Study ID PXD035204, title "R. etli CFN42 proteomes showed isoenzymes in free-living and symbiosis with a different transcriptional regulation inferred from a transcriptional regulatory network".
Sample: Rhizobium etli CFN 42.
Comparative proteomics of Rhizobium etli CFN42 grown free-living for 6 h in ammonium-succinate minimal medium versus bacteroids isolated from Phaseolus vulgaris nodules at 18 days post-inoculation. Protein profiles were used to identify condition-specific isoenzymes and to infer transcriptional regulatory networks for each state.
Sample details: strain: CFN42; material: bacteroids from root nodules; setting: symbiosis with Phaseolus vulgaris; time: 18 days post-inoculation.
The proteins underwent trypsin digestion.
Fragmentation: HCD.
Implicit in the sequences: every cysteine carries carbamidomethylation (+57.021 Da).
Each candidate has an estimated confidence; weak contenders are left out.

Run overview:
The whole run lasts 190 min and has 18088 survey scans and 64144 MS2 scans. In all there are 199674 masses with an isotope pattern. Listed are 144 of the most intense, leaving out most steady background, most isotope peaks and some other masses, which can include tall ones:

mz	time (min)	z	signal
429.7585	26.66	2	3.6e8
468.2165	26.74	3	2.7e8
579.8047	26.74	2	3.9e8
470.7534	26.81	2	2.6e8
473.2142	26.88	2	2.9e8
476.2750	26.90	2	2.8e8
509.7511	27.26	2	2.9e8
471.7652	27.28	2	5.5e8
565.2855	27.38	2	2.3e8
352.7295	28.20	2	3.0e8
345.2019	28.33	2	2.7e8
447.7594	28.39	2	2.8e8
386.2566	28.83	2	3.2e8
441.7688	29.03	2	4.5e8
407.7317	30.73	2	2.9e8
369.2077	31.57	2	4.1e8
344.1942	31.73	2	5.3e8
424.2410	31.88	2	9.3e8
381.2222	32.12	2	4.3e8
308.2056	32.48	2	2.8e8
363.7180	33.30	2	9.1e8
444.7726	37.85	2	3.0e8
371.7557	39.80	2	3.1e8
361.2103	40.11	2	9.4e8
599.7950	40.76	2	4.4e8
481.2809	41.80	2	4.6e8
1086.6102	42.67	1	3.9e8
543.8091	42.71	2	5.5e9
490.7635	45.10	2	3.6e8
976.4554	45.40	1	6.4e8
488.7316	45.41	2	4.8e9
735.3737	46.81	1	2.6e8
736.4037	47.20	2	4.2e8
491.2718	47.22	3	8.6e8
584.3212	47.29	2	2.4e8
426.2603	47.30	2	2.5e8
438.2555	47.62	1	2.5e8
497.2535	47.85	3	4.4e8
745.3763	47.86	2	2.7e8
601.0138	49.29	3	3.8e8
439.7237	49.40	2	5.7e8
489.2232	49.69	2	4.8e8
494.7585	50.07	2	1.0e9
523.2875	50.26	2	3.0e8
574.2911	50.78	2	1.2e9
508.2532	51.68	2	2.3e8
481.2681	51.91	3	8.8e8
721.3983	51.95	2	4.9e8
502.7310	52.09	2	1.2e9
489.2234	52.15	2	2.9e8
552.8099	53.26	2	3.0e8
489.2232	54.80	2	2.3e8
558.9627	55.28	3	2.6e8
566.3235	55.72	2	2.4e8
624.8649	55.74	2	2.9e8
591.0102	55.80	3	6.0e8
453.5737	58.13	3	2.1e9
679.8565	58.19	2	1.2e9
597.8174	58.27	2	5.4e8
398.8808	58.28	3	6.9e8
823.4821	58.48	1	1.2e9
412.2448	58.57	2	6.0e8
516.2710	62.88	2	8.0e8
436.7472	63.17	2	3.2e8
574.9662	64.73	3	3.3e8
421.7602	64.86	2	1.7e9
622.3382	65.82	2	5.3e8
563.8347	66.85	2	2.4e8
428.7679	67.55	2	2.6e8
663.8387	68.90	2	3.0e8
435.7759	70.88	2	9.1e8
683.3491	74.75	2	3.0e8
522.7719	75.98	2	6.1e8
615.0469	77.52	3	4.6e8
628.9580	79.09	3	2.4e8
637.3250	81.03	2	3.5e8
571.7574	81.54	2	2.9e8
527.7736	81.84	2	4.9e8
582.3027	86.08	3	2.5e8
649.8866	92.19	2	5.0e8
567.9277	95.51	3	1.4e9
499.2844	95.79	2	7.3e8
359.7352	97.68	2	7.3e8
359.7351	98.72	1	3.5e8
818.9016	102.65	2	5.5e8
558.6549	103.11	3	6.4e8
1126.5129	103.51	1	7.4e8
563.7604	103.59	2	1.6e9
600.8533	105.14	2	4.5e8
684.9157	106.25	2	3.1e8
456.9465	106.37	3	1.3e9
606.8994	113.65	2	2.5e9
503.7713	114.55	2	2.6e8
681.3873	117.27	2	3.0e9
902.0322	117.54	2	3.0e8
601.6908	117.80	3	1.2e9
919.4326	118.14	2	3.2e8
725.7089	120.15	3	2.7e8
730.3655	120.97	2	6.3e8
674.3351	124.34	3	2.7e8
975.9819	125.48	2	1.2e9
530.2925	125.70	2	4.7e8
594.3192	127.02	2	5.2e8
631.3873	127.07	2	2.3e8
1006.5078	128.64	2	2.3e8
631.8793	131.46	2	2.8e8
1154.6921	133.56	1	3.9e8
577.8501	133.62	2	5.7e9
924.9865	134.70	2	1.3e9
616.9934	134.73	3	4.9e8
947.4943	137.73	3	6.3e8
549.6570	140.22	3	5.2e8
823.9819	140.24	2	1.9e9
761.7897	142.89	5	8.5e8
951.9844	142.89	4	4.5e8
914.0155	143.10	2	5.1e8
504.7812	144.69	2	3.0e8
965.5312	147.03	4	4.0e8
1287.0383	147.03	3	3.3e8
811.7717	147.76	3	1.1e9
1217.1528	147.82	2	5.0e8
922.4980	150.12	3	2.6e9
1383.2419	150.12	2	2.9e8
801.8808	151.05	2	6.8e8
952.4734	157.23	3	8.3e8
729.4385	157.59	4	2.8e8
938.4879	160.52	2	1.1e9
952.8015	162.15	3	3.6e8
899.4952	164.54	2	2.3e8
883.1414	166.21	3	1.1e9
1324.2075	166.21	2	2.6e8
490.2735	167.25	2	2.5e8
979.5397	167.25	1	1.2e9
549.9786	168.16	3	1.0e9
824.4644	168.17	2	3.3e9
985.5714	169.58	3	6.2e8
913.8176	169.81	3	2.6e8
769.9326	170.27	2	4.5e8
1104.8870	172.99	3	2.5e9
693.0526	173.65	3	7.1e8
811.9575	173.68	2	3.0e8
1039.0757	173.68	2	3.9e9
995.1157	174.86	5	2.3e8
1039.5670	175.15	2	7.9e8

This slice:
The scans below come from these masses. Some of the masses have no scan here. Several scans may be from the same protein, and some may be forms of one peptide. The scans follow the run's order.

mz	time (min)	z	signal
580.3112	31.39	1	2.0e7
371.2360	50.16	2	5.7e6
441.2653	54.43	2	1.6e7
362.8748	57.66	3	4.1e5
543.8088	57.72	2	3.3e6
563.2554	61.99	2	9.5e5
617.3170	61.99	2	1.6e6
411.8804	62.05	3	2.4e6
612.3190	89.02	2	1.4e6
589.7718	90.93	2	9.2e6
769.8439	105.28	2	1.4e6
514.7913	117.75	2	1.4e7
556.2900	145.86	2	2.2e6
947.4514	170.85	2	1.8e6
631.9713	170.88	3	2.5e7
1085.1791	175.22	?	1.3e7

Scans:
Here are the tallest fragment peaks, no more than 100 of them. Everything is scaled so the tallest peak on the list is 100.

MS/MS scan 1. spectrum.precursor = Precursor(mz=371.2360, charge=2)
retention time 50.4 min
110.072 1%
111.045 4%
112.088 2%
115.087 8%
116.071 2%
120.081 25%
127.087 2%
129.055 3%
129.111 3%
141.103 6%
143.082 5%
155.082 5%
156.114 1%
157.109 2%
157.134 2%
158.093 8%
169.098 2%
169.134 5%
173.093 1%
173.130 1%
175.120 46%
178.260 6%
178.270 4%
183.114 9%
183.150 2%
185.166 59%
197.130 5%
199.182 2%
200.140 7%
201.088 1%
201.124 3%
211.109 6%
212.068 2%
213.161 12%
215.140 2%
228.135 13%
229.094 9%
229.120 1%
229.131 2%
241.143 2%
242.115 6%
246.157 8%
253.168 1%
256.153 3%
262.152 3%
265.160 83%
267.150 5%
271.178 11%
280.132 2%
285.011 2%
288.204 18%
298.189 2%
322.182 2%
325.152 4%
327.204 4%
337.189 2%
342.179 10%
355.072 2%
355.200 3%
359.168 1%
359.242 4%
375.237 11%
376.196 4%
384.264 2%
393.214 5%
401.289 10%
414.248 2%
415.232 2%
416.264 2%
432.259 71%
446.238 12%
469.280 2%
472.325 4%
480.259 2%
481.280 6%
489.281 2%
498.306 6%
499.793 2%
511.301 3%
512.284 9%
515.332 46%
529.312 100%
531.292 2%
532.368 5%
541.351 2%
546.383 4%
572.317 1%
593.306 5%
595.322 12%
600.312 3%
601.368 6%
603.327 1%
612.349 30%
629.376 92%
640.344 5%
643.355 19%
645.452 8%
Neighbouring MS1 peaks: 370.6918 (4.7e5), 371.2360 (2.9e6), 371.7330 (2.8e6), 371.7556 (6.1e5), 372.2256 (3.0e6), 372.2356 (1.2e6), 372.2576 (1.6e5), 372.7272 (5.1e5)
Peaks accounted for:
175.120,y1
288.204,y2
375.237,y3
432.259,y4
529.312,y5
265.160,y5 2+
213.161,b2
157.109,y1-H2O
158.093,y1-NH3
271.178,y2-NH3
414.248,y4-H2O
415.232,y4-NH3
511.301,y5-H2O
512.284,y5-NH3
256.153,y5-H2O 2+
185.166,a2
127.087,int PG-CO
155.082,int PG
169.134,int VP-CO
173.130,int SI-CO
183.114,int SI-H2O
197.130,int VP
201.124,int SI
242.115,int PGS
355.200,int PGSI
112.088,Imm-R-NH3
Peptide: LVPGSIR, 0.90
Protein: Superoxide dismutase SodM-like protein (RHE_CH02717, Q2K6P8)

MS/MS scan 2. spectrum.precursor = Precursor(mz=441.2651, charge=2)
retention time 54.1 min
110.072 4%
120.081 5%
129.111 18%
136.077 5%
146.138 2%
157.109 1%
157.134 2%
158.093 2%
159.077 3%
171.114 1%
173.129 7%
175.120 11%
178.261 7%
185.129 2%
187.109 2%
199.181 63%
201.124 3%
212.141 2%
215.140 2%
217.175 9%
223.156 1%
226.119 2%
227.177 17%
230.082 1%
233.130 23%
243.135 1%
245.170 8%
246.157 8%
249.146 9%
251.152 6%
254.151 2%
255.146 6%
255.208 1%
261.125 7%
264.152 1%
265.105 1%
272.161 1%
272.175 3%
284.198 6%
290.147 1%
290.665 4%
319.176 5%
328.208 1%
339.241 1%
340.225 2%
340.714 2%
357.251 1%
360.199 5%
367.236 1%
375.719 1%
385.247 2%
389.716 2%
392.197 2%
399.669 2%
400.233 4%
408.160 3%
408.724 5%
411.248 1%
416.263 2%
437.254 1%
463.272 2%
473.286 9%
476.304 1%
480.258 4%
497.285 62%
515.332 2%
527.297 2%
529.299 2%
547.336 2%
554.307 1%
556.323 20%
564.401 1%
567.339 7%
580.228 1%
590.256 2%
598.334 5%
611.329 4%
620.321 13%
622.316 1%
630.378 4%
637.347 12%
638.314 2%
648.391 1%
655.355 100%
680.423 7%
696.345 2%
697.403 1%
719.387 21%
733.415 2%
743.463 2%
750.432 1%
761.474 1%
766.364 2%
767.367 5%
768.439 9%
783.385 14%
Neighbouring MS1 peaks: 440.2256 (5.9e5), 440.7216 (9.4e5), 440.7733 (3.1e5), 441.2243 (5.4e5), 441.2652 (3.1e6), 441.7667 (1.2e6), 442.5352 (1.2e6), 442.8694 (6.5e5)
Peaks accounted for:
175.120,y1
272.175,y2
400.233,y4
497.285,y5
249.146,y5 2+
598.334,y6
655.355,y7
768.439,y8
227.177,b2
284.198,b3
385.247,b4
157.109,y1-H2O
158.093,y1-NH3
255.146,y2-NH3
480.258,y5-NH3
290.665,y6-H2O 2+
637.347,y7-H2O
319.176,y7-H2O 2+
750.432,y8-H2O
375.719,y8-H2O 2+
367.236,b4-H2O
199.181,a2
357.251,a4
159.077,int GT
171.114,int IG
226.119,int PGA
254.151,int IGT-H2O
272.161,int IGT
Peptide: LIGTPGAPR, 0.99
Protein: Superoxide dismutase SodM-like protein (RHE_CH02717, Q2K6P8)

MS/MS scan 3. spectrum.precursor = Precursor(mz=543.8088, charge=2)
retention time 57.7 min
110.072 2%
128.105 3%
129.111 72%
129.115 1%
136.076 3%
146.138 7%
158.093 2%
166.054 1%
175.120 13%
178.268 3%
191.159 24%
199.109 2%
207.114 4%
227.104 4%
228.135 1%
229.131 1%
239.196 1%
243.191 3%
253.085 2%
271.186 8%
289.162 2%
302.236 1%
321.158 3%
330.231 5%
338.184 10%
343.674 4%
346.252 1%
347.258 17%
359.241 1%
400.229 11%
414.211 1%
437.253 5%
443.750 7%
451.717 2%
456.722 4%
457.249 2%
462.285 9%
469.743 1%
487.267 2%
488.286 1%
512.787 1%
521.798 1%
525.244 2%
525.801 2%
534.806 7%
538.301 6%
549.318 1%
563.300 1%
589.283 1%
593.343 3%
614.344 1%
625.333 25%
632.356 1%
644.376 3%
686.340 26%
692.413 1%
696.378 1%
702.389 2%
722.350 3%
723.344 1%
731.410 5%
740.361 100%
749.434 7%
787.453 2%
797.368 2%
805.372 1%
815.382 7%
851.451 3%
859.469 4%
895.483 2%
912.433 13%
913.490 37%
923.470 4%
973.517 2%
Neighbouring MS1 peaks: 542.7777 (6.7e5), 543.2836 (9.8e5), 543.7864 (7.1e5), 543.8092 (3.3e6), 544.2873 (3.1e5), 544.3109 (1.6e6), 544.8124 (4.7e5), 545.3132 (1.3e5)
Peaks accounted for:
175.120,y1
593.343,y5
692.413,y6
749.434,y7
443.750,y8 2+
973.517,y9
487.267,y9 2+
338.184,b3
158.093,y1-NH3
534.806,precursor-H2O 2+
110.072,Imm-H
129.115,Imm-R
136.076,Imm-Y
Peptide: LSHGVAAYLR, 0.90
Protein: Superoxide dismutase SodM-like protein (RHE_CH02717, Q2K6P8)

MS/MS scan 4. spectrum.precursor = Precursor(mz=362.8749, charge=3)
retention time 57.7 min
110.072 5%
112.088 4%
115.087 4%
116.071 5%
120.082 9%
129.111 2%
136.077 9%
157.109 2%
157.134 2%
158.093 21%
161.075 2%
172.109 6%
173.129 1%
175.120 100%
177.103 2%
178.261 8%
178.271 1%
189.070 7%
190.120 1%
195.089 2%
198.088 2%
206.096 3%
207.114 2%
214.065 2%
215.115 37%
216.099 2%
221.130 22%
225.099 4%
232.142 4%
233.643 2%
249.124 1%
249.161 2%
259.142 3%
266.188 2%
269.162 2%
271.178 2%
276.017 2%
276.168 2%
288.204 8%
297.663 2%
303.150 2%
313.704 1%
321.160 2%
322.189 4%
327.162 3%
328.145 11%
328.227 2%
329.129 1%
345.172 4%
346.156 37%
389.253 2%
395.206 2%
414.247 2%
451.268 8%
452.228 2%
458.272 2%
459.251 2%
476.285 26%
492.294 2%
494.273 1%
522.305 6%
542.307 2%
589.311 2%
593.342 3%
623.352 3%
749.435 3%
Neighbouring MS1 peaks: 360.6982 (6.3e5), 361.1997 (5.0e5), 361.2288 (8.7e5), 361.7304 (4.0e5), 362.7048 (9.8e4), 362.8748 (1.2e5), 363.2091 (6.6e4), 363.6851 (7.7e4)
Same neutral mass as scan 3, at another charge and at about the same time. Shared peaks include scan 3's y1, y5 and y7.
Peaks accounted for:
175.120,y1
288.204,y2
451.268,y3
522.305,y4
593.342,y5
749.435,y7
395.206,b4
494.273,b5
157.109,y1-H2O
158.093,y1-NH3
271.178,y2-NH3
173.129,a2
110.072,Imm-H
112.088,Imm-R-NH3
136.077,Imm-Y
Peptide: LSHGVAAYLR, 0.99
Protein: Superoxide dismutase SodM-like protein (RHE_CH02717, Q2K6P8)

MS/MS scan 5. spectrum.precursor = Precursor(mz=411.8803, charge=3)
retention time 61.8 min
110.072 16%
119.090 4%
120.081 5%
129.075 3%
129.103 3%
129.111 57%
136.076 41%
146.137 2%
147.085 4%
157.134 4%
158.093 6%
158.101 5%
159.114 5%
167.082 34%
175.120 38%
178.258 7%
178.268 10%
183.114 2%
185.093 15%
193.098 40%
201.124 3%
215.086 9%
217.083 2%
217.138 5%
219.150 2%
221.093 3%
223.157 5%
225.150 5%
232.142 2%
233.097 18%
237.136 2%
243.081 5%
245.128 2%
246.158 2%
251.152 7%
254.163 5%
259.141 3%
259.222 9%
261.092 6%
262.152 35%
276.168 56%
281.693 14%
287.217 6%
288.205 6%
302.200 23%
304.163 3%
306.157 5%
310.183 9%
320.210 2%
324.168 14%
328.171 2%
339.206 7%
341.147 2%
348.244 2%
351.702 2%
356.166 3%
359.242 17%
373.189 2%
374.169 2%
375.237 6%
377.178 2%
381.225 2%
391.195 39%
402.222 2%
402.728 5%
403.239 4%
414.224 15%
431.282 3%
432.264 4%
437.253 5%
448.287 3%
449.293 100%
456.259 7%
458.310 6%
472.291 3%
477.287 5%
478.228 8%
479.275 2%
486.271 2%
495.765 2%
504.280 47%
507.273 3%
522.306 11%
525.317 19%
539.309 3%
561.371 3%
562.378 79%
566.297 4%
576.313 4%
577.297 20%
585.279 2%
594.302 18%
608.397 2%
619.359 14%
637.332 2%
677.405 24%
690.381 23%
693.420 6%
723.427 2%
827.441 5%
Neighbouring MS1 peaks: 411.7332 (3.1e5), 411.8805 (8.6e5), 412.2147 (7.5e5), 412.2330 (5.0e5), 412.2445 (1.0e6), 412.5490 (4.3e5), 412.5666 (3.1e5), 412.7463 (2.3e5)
Peaks accounted for:
175.120,y1
262.152,y2
377.178,y3
478.228,y4
577.297,y5
690.381,y6
827.441,y7
414.224,y7 2+
507.273,y9 2+
221.093,b2
158.093,y1-NH3
245.128,y2-NH3
193.098,a2
306.157,int SVH-H2O
324.168,int SVH
437.253,int SVHL
110.072,Imm-H
136.076,Imm-Y
Peptide: GYSVHLVTDSR, 0.99
Protein: UDP-N-acetylglucosamine--N-acetylmuramyl-(pentapeptide) pyrophosphoryl-undecaprenol N-acetylglucosamine transferase (murG, Q2K6C1)

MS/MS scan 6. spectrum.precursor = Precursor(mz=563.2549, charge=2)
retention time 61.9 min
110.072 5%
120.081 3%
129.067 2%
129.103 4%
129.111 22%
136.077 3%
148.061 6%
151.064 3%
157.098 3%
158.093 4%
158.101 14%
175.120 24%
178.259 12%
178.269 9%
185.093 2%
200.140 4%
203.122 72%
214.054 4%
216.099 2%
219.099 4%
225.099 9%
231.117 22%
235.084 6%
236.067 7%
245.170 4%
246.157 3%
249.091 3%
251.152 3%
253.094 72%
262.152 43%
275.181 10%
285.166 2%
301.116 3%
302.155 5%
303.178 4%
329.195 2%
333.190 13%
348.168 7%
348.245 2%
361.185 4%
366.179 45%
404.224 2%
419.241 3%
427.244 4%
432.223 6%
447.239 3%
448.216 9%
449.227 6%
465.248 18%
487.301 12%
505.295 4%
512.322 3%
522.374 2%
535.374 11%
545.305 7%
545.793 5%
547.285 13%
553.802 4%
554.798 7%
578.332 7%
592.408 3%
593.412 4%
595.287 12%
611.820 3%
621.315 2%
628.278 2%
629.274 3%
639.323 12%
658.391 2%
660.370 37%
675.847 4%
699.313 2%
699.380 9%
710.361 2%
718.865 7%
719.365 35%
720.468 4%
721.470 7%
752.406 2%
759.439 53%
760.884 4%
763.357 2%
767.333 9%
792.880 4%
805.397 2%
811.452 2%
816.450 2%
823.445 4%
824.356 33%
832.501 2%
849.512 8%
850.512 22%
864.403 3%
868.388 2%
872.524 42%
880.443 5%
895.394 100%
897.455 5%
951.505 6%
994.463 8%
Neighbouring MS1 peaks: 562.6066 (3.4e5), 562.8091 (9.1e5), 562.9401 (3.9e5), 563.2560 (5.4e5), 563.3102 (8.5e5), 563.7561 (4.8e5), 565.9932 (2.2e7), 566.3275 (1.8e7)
Peaks accounted for:
175.120,y1
333.190,y3
448.216,y4
595.287,y5
767.333,y7
824.356,y8
895.394,y9
994.463,y10
231.117,b2
302.155,b3
158.093,y1-NH3
203.122,a2
301.116,int AGGD
120.081,Imm-F
Peptide: MVAGGDFDTGR, 0.99
Protein: Probable phosphoglycerate dehydrogenase protein (RHE_CH01024, Q2KBF2)
Likely also present: DHLVIVADSR (2+, m/z 562.81): b2 253.094, y2 262.152, b3 366.179, b4 465.248, y5 547.285, b5 578.332, y6 660.370, y7 759.439, y8 872.524

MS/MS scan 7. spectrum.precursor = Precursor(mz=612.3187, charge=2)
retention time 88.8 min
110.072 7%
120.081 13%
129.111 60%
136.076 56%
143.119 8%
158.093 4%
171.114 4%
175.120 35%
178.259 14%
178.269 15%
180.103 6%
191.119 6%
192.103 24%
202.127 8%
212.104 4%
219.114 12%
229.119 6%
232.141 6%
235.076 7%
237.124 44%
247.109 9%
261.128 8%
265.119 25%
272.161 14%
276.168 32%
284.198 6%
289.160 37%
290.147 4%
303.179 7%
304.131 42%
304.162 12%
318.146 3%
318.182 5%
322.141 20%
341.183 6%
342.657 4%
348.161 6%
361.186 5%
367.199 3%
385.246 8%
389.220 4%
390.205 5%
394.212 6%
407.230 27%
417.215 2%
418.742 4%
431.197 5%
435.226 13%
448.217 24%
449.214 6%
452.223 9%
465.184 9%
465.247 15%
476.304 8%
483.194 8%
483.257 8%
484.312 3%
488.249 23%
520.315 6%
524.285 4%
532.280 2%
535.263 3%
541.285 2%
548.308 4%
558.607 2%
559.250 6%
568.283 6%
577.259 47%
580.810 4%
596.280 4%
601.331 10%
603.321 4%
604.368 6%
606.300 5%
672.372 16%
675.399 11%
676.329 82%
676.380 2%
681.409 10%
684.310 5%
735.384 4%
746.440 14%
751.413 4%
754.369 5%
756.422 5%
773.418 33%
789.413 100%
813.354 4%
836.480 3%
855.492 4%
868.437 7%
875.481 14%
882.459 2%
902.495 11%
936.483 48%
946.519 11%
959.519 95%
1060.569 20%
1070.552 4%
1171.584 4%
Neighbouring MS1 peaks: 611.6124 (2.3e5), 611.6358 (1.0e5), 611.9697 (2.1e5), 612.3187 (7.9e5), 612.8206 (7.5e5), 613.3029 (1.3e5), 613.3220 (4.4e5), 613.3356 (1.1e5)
Peaks accounted for:
175.120,y1
290.147,y2
361.186,y3
448.217,y4
577.259,y5
676.329,y6
789.413,y7
902.495,y8
959.519,y9
1060.569,y10
265.119,b2
322.141,b3
435.226,b4
548.308,b5
158.093,y1-NH3
559.250,y5-H2O
247.109,b2-H2O
304.131,b3-H2O
417.215,b4-H2O
237.124,a2
407.230,a4
520.315,a5
603.321,precursor-H2O 2+
143.119,int GL-CO
171.114,int GL
229.119,int VE
272.161,int TGL
284.198,int GLL
385.246,int TGLL
136.076,Imm-Y
Peptide: YTGLLVESADR, 0.99
Protein: Probable phosphoglycerate dehydrogenase protein (RHE_CH01024, Q2KBF2)

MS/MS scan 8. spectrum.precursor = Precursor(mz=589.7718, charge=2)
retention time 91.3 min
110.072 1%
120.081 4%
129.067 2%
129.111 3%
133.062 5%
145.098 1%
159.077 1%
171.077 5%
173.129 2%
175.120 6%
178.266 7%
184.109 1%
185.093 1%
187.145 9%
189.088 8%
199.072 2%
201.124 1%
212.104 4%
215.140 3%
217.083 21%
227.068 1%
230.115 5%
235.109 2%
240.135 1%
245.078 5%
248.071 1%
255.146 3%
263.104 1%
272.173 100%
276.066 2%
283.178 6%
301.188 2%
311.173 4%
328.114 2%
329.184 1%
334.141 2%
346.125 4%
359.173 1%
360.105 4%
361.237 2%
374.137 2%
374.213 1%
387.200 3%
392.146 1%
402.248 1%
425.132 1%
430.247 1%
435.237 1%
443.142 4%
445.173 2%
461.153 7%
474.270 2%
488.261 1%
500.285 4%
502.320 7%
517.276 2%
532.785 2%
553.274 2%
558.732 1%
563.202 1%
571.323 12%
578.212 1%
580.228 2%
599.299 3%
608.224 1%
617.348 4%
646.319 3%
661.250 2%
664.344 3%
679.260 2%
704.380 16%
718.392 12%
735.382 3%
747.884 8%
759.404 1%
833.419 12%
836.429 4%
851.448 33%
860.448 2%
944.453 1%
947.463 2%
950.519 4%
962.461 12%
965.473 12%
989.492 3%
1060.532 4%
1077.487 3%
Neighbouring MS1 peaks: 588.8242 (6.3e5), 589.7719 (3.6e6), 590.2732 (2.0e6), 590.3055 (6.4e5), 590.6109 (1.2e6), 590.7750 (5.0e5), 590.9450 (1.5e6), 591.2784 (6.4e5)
Peaks accounted for:
175.120,y1
272.173,y2
387.200,y3
500.285,y4
571.323,y5
718.392,y6
833.419,y7
962.461,y8
1077.487,y9
217.083,b2
346.125,b3
461.153,b4
608.224,b5
679.260,b6
255.146,y2-NH3
944.453,y8-H2O
199.072,b2-H2O
328.114,b3-H2O
443.142,b4-H2O
661.250,b6-H2O
189.088,a2
580.228,a5
227.068,int DE-H2O
235.109,int DF-CO
245.078,int DE
263.104,int DF
334.141,int DFA
360.105,int DED
374.137,int EDF-H2O
392.146,int EDF
120.081,Imm-F
Peptide: TDEDFALDPR, 0.99
Protein: Superoxide dismutase SodM-like protein (RHE_CH02717, Q2K6P8)

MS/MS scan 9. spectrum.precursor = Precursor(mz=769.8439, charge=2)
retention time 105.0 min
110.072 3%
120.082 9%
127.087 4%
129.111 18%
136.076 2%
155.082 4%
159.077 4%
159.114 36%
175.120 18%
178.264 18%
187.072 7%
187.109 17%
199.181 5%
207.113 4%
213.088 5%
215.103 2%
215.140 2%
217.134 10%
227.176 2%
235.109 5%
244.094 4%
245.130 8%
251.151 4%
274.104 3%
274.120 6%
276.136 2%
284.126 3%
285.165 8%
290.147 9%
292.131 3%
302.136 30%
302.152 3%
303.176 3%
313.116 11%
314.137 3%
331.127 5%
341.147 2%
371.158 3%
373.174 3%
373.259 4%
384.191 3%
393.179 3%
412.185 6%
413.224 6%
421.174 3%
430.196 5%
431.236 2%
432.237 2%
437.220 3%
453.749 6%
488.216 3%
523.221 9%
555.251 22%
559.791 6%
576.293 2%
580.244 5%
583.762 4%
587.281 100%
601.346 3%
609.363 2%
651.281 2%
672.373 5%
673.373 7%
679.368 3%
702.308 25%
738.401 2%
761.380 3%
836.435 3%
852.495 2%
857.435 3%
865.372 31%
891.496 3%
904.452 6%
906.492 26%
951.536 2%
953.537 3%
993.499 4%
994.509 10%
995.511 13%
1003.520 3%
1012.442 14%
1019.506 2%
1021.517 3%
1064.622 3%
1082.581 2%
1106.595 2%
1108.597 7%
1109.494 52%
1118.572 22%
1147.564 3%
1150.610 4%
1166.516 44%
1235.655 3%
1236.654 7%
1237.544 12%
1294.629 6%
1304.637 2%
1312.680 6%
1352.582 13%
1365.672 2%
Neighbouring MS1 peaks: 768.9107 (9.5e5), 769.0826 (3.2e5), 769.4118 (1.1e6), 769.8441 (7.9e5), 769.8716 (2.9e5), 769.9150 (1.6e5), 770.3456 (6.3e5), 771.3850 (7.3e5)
Peaks accounted for:
175.120,y1
290.147,y2
587.281,y5
702.308,y6
865.372,y7
1012.442,y8
1109.494,y9
555.251,y9 2+
1166.516,y10
583.762,y10 2+
1237.544,y11
1352.582,y12
187.109,b2
302.136,b3
373.174,b4
430.196,b5
284.126,b3-H2O
412.185,b5-H2O
159.114,a2
127.087,int GP-CO
155.082,int GP
159.077,int DA-CO
187.072,int DA
213.088,int DP
215.103,int VD
217.134,int PF-CO
244.094,int DAG
245.130,int PF
302.152,int GPF
341.147,int DAGP
523.221,int PFYD
120.082,Imm-F
136.076,Imm-Y
Peptide: SVDAGPFYDPAEDR, 0.99
Protein: Probable phosphoglycerate dehydrogenase protein (RHE_CH01024, Q2KBF2)

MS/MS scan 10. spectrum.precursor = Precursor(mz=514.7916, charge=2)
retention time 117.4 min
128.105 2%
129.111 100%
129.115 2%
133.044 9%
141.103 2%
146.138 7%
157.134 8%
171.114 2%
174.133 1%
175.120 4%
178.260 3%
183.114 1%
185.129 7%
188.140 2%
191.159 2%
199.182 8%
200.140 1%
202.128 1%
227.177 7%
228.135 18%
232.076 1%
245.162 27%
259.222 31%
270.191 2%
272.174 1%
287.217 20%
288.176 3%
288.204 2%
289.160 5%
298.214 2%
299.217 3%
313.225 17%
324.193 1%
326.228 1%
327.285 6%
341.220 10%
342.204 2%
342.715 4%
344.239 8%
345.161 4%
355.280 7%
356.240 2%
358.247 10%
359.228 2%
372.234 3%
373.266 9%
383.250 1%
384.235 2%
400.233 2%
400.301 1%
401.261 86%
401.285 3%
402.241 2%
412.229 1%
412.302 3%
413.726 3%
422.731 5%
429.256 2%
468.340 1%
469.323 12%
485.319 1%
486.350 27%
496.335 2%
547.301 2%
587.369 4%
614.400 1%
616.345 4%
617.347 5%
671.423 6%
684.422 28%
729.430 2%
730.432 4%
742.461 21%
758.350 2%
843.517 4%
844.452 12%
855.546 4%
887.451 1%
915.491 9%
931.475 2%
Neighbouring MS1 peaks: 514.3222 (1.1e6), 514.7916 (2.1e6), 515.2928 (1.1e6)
Peaks accounted for:
175.120,y1
288.204,y2
401.285,y3
587.369,y4
684.422,y5
342.715,y5 2+
844.452,y6
422.731,y6 2+
915.491,y7
185.129,b2
345.161,b3
157.134,a2
129.115,Imm-R
133.044,Imm-C(cam)
Peptide: IACPWLIR, 0.90
Protein: Superoxide dismutase SodM-like protein (RHE_CH02717, Q2K6P8)

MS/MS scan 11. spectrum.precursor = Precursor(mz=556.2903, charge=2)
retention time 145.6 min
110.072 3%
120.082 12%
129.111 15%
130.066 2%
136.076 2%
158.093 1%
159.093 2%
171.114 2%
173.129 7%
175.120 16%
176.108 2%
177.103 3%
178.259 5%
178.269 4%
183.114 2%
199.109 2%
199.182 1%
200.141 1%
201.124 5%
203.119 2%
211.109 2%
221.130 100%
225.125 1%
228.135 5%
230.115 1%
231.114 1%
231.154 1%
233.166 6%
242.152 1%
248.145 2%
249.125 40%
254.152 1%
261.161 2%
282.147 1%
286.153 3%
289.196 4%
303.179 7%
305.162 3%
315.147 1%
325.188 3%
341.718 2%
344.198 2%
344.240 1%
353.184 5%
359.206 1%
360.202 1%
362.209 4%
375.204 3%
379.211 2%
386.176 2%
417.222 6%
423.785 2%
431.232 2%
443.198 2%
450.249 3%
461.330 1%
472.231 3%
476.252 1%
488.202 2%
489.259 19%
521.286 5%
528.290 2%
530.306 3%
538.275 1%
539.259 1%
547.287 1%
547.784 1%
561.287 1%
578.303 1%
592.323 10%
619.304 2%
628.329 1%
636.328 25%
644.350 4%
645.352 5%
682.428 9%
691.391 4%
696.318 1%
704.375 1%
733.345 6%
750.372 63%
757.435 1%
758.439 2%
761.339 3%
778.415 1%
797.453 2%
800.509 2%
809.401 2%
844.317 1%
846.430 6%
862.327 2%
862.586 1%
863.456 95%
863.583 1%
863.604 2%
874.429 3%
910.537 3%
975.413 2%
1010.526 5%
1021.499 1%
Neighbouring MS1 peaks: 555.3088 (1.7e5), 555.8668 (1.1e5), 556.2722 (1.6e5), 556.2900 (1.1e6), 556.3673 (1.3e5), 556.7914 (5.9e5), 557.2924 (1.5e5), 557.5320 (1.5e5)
Peaks accounted for:
175.120,y1
303.179,y2
489.259,y3
636.328,y4
750.372,y5
863.456,y6
1010.526,y7
249.125,b2
362.209,b3
476.252,b4
809.401,b6
158.093,y1-NH3
286.153,y2-NH3
472.231,y3-NH3
619.304,y4-NH3
733.345,y5-NH3
846.430,y6-NH3
231.114,b2-H2O
344.198,b3-H2O
221.130,a2
547.287,precursor-H2O 2+
200.141,int LN-CO
228.135,int LN
233.166,int FL-CO
261.161,int FL
315.147,int WQ
375.204,int FLN
561.287,int LNFW
120.082,Imm-F
159.093,Imm-W
547.784,precursor-H2O 2+ isotope
Peptide: TFLNFWQR, 0.99
Protein: Enoyl-CoA hydratase protein (RHE_CH03034, Q2K5T5)

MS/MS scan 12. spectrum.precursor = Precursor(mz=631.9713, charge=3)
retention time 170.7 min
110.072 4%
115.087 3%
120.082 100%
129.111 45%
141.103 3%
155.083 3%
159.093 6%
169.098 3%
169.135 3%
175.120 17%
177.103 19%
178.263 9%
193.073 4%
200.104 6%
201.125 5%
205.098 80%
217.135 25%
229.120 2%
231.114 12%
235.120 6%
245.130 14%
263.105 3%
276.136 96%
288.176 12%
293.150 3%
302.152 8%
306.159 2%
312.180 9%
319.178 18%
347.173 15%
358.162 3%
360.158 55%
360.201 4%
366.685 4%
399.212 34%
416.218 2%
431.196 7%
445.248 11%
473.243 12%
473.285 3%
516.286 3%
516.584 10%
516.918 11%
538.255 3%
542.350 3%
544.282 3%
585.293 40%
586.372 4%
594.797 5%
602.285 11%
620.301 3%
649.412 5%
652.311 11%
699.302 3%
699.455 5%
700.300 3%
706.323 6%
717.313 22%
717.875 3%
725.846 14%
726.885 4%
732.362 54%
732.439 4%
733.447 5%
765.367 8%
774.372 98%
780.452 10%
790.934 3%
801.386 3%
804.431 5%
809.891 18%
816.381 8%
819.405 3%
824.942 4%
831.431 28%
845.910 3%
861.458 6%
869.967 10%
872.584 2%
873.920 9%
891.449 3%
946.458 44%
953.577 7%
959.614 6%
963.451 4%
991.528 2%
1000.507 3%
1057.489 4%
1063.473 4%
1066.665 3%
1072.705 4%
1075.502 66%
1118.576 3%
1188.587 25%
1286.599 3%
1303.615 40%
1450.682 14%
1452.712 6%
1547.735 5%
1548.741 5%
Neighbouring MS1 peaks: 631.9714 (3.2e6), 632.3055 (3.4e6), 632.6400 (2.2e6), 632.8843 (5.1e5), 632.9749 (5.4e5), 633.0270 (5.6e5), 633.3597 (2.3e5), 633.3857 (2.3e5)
Peaks accounted for:
175.120,y1
312.180,y2
399.212,y3
585.293,y4
293.150,y4 2+
732.362,y5
366.685,y5 2+
831.431,y6
416.218,y6 2+
946.458,y7
1075.502,y8
538.255,y8 2+
1188.587,y9
594.797,y9 2+
1303.615,y10
652.311,y10 2+
1450.682,y11
725.846,y11 2+
1547.735,y12
774.372,y12 2+
809.891,y13 2+
873.920,y15 2+
205.098,b2
276.136,b3
347.173,b4
706.323,b7
819.405,b8
1063.473,b10
1057.489,y8-H2O
1286.599,y10-NH3
765.367,y12-H2O 2+
177.103,a2
319.178,a4
141.103,int AP-CO
169.098,int AP
200.104,int GAA
201.125,int DI-CO
217.135,int PF-CO
229.120,int DI
245.130,int PF
263.105,int FD
358.162,int DIE
360.158,int PFD
431.196,int APFD
473.243,int PFDI
602.285,int PFDIE
717.313,int PFDIED
110.072,Imm-H
120.082,Imm-F
159.093,Imm-W
1548.741,y12 isotope
Peptide: FGAAPFDIEDVFWSHR, 0.99
Protein: Superoxide dismutase SodM-like protein (RHE_CH02717, Q2K6P8)

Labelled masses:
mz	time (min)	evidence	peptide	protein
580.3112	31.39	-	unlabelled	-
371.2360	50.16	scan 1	LVPGSIR	Superoxide dismutase SodM-like protein (Q2K6P8)
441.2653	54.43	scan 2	LIGTPGAPR	Superoxide dismutase SodM-like protein (Q2K6P8)
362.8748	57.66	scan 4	LSHGVAAYLR	Superoxide dismutase SodM-like protein (Q2K6P8)
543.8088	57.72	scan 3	LSHGVAAYLR	Superoxide dismutase SodM-like protein (Q2K6P8)
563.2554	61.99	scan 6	MVAGGDFDTGR	Probable phosphoglycerate dehydrogenase protein (Q2KBF2)
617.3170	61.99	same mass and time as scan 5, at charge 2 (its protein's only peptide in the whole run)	GYSVHLVTDSR	murG (rests on one peptide)
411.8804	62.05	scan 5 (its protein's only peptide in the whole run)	GYSVHLVTDSR	murG (rests on one peptide)
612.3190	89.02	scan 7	YTGLLVESADR	Probable phosphoglycerate dehydrogenase protein (Q2KBF2)
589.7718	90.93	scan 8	TDEDFALDPR	Superoxide dismutase SodM-like protein (Q2K6P8)
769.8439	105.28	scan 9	SVDAGPFYDPAEDR	Probable phosphoglycerate dehydrogenase protein (Q2KBF2)
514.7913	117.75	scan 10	IACPWLIR	Superoxide dismutase SodM-like protein (Q2K6P8)
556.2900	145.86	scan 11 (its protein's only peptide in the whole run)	TFLNFWQR	Enoyl-CoA hydratase protein (Q2K5T5) (rests on one peptide)
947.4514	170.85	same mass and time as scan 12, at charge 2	FGAAPFDIEDVFWSHR	Superoxide dismutase SodM-like protein (Q2K6P8)
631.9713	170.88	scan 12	FGAAPFDIEDVFWSHR	Superoxide dismutase SodM-like protein (Q2K6P8)
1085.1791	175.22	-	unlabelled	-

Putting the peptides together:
- Scans 1, 2, 3, 4, 8, 10 and 12: 6 peptides of Superoxide dismutase SodM-like protein (RHE_CH02717, Q2K6P8). These scans cover residues 15-23, 29-45, 73-82, 132-139 and 163-178 of its 271 residues.
- Scans 6, 7 and 9: 3 peptides of Probable phosphoglycerate dehydrogenase protein (RHE_CH01024, Q2KBF2). These scans cover residues 337-350, 694-704 and 978-988 of its 1004 residues.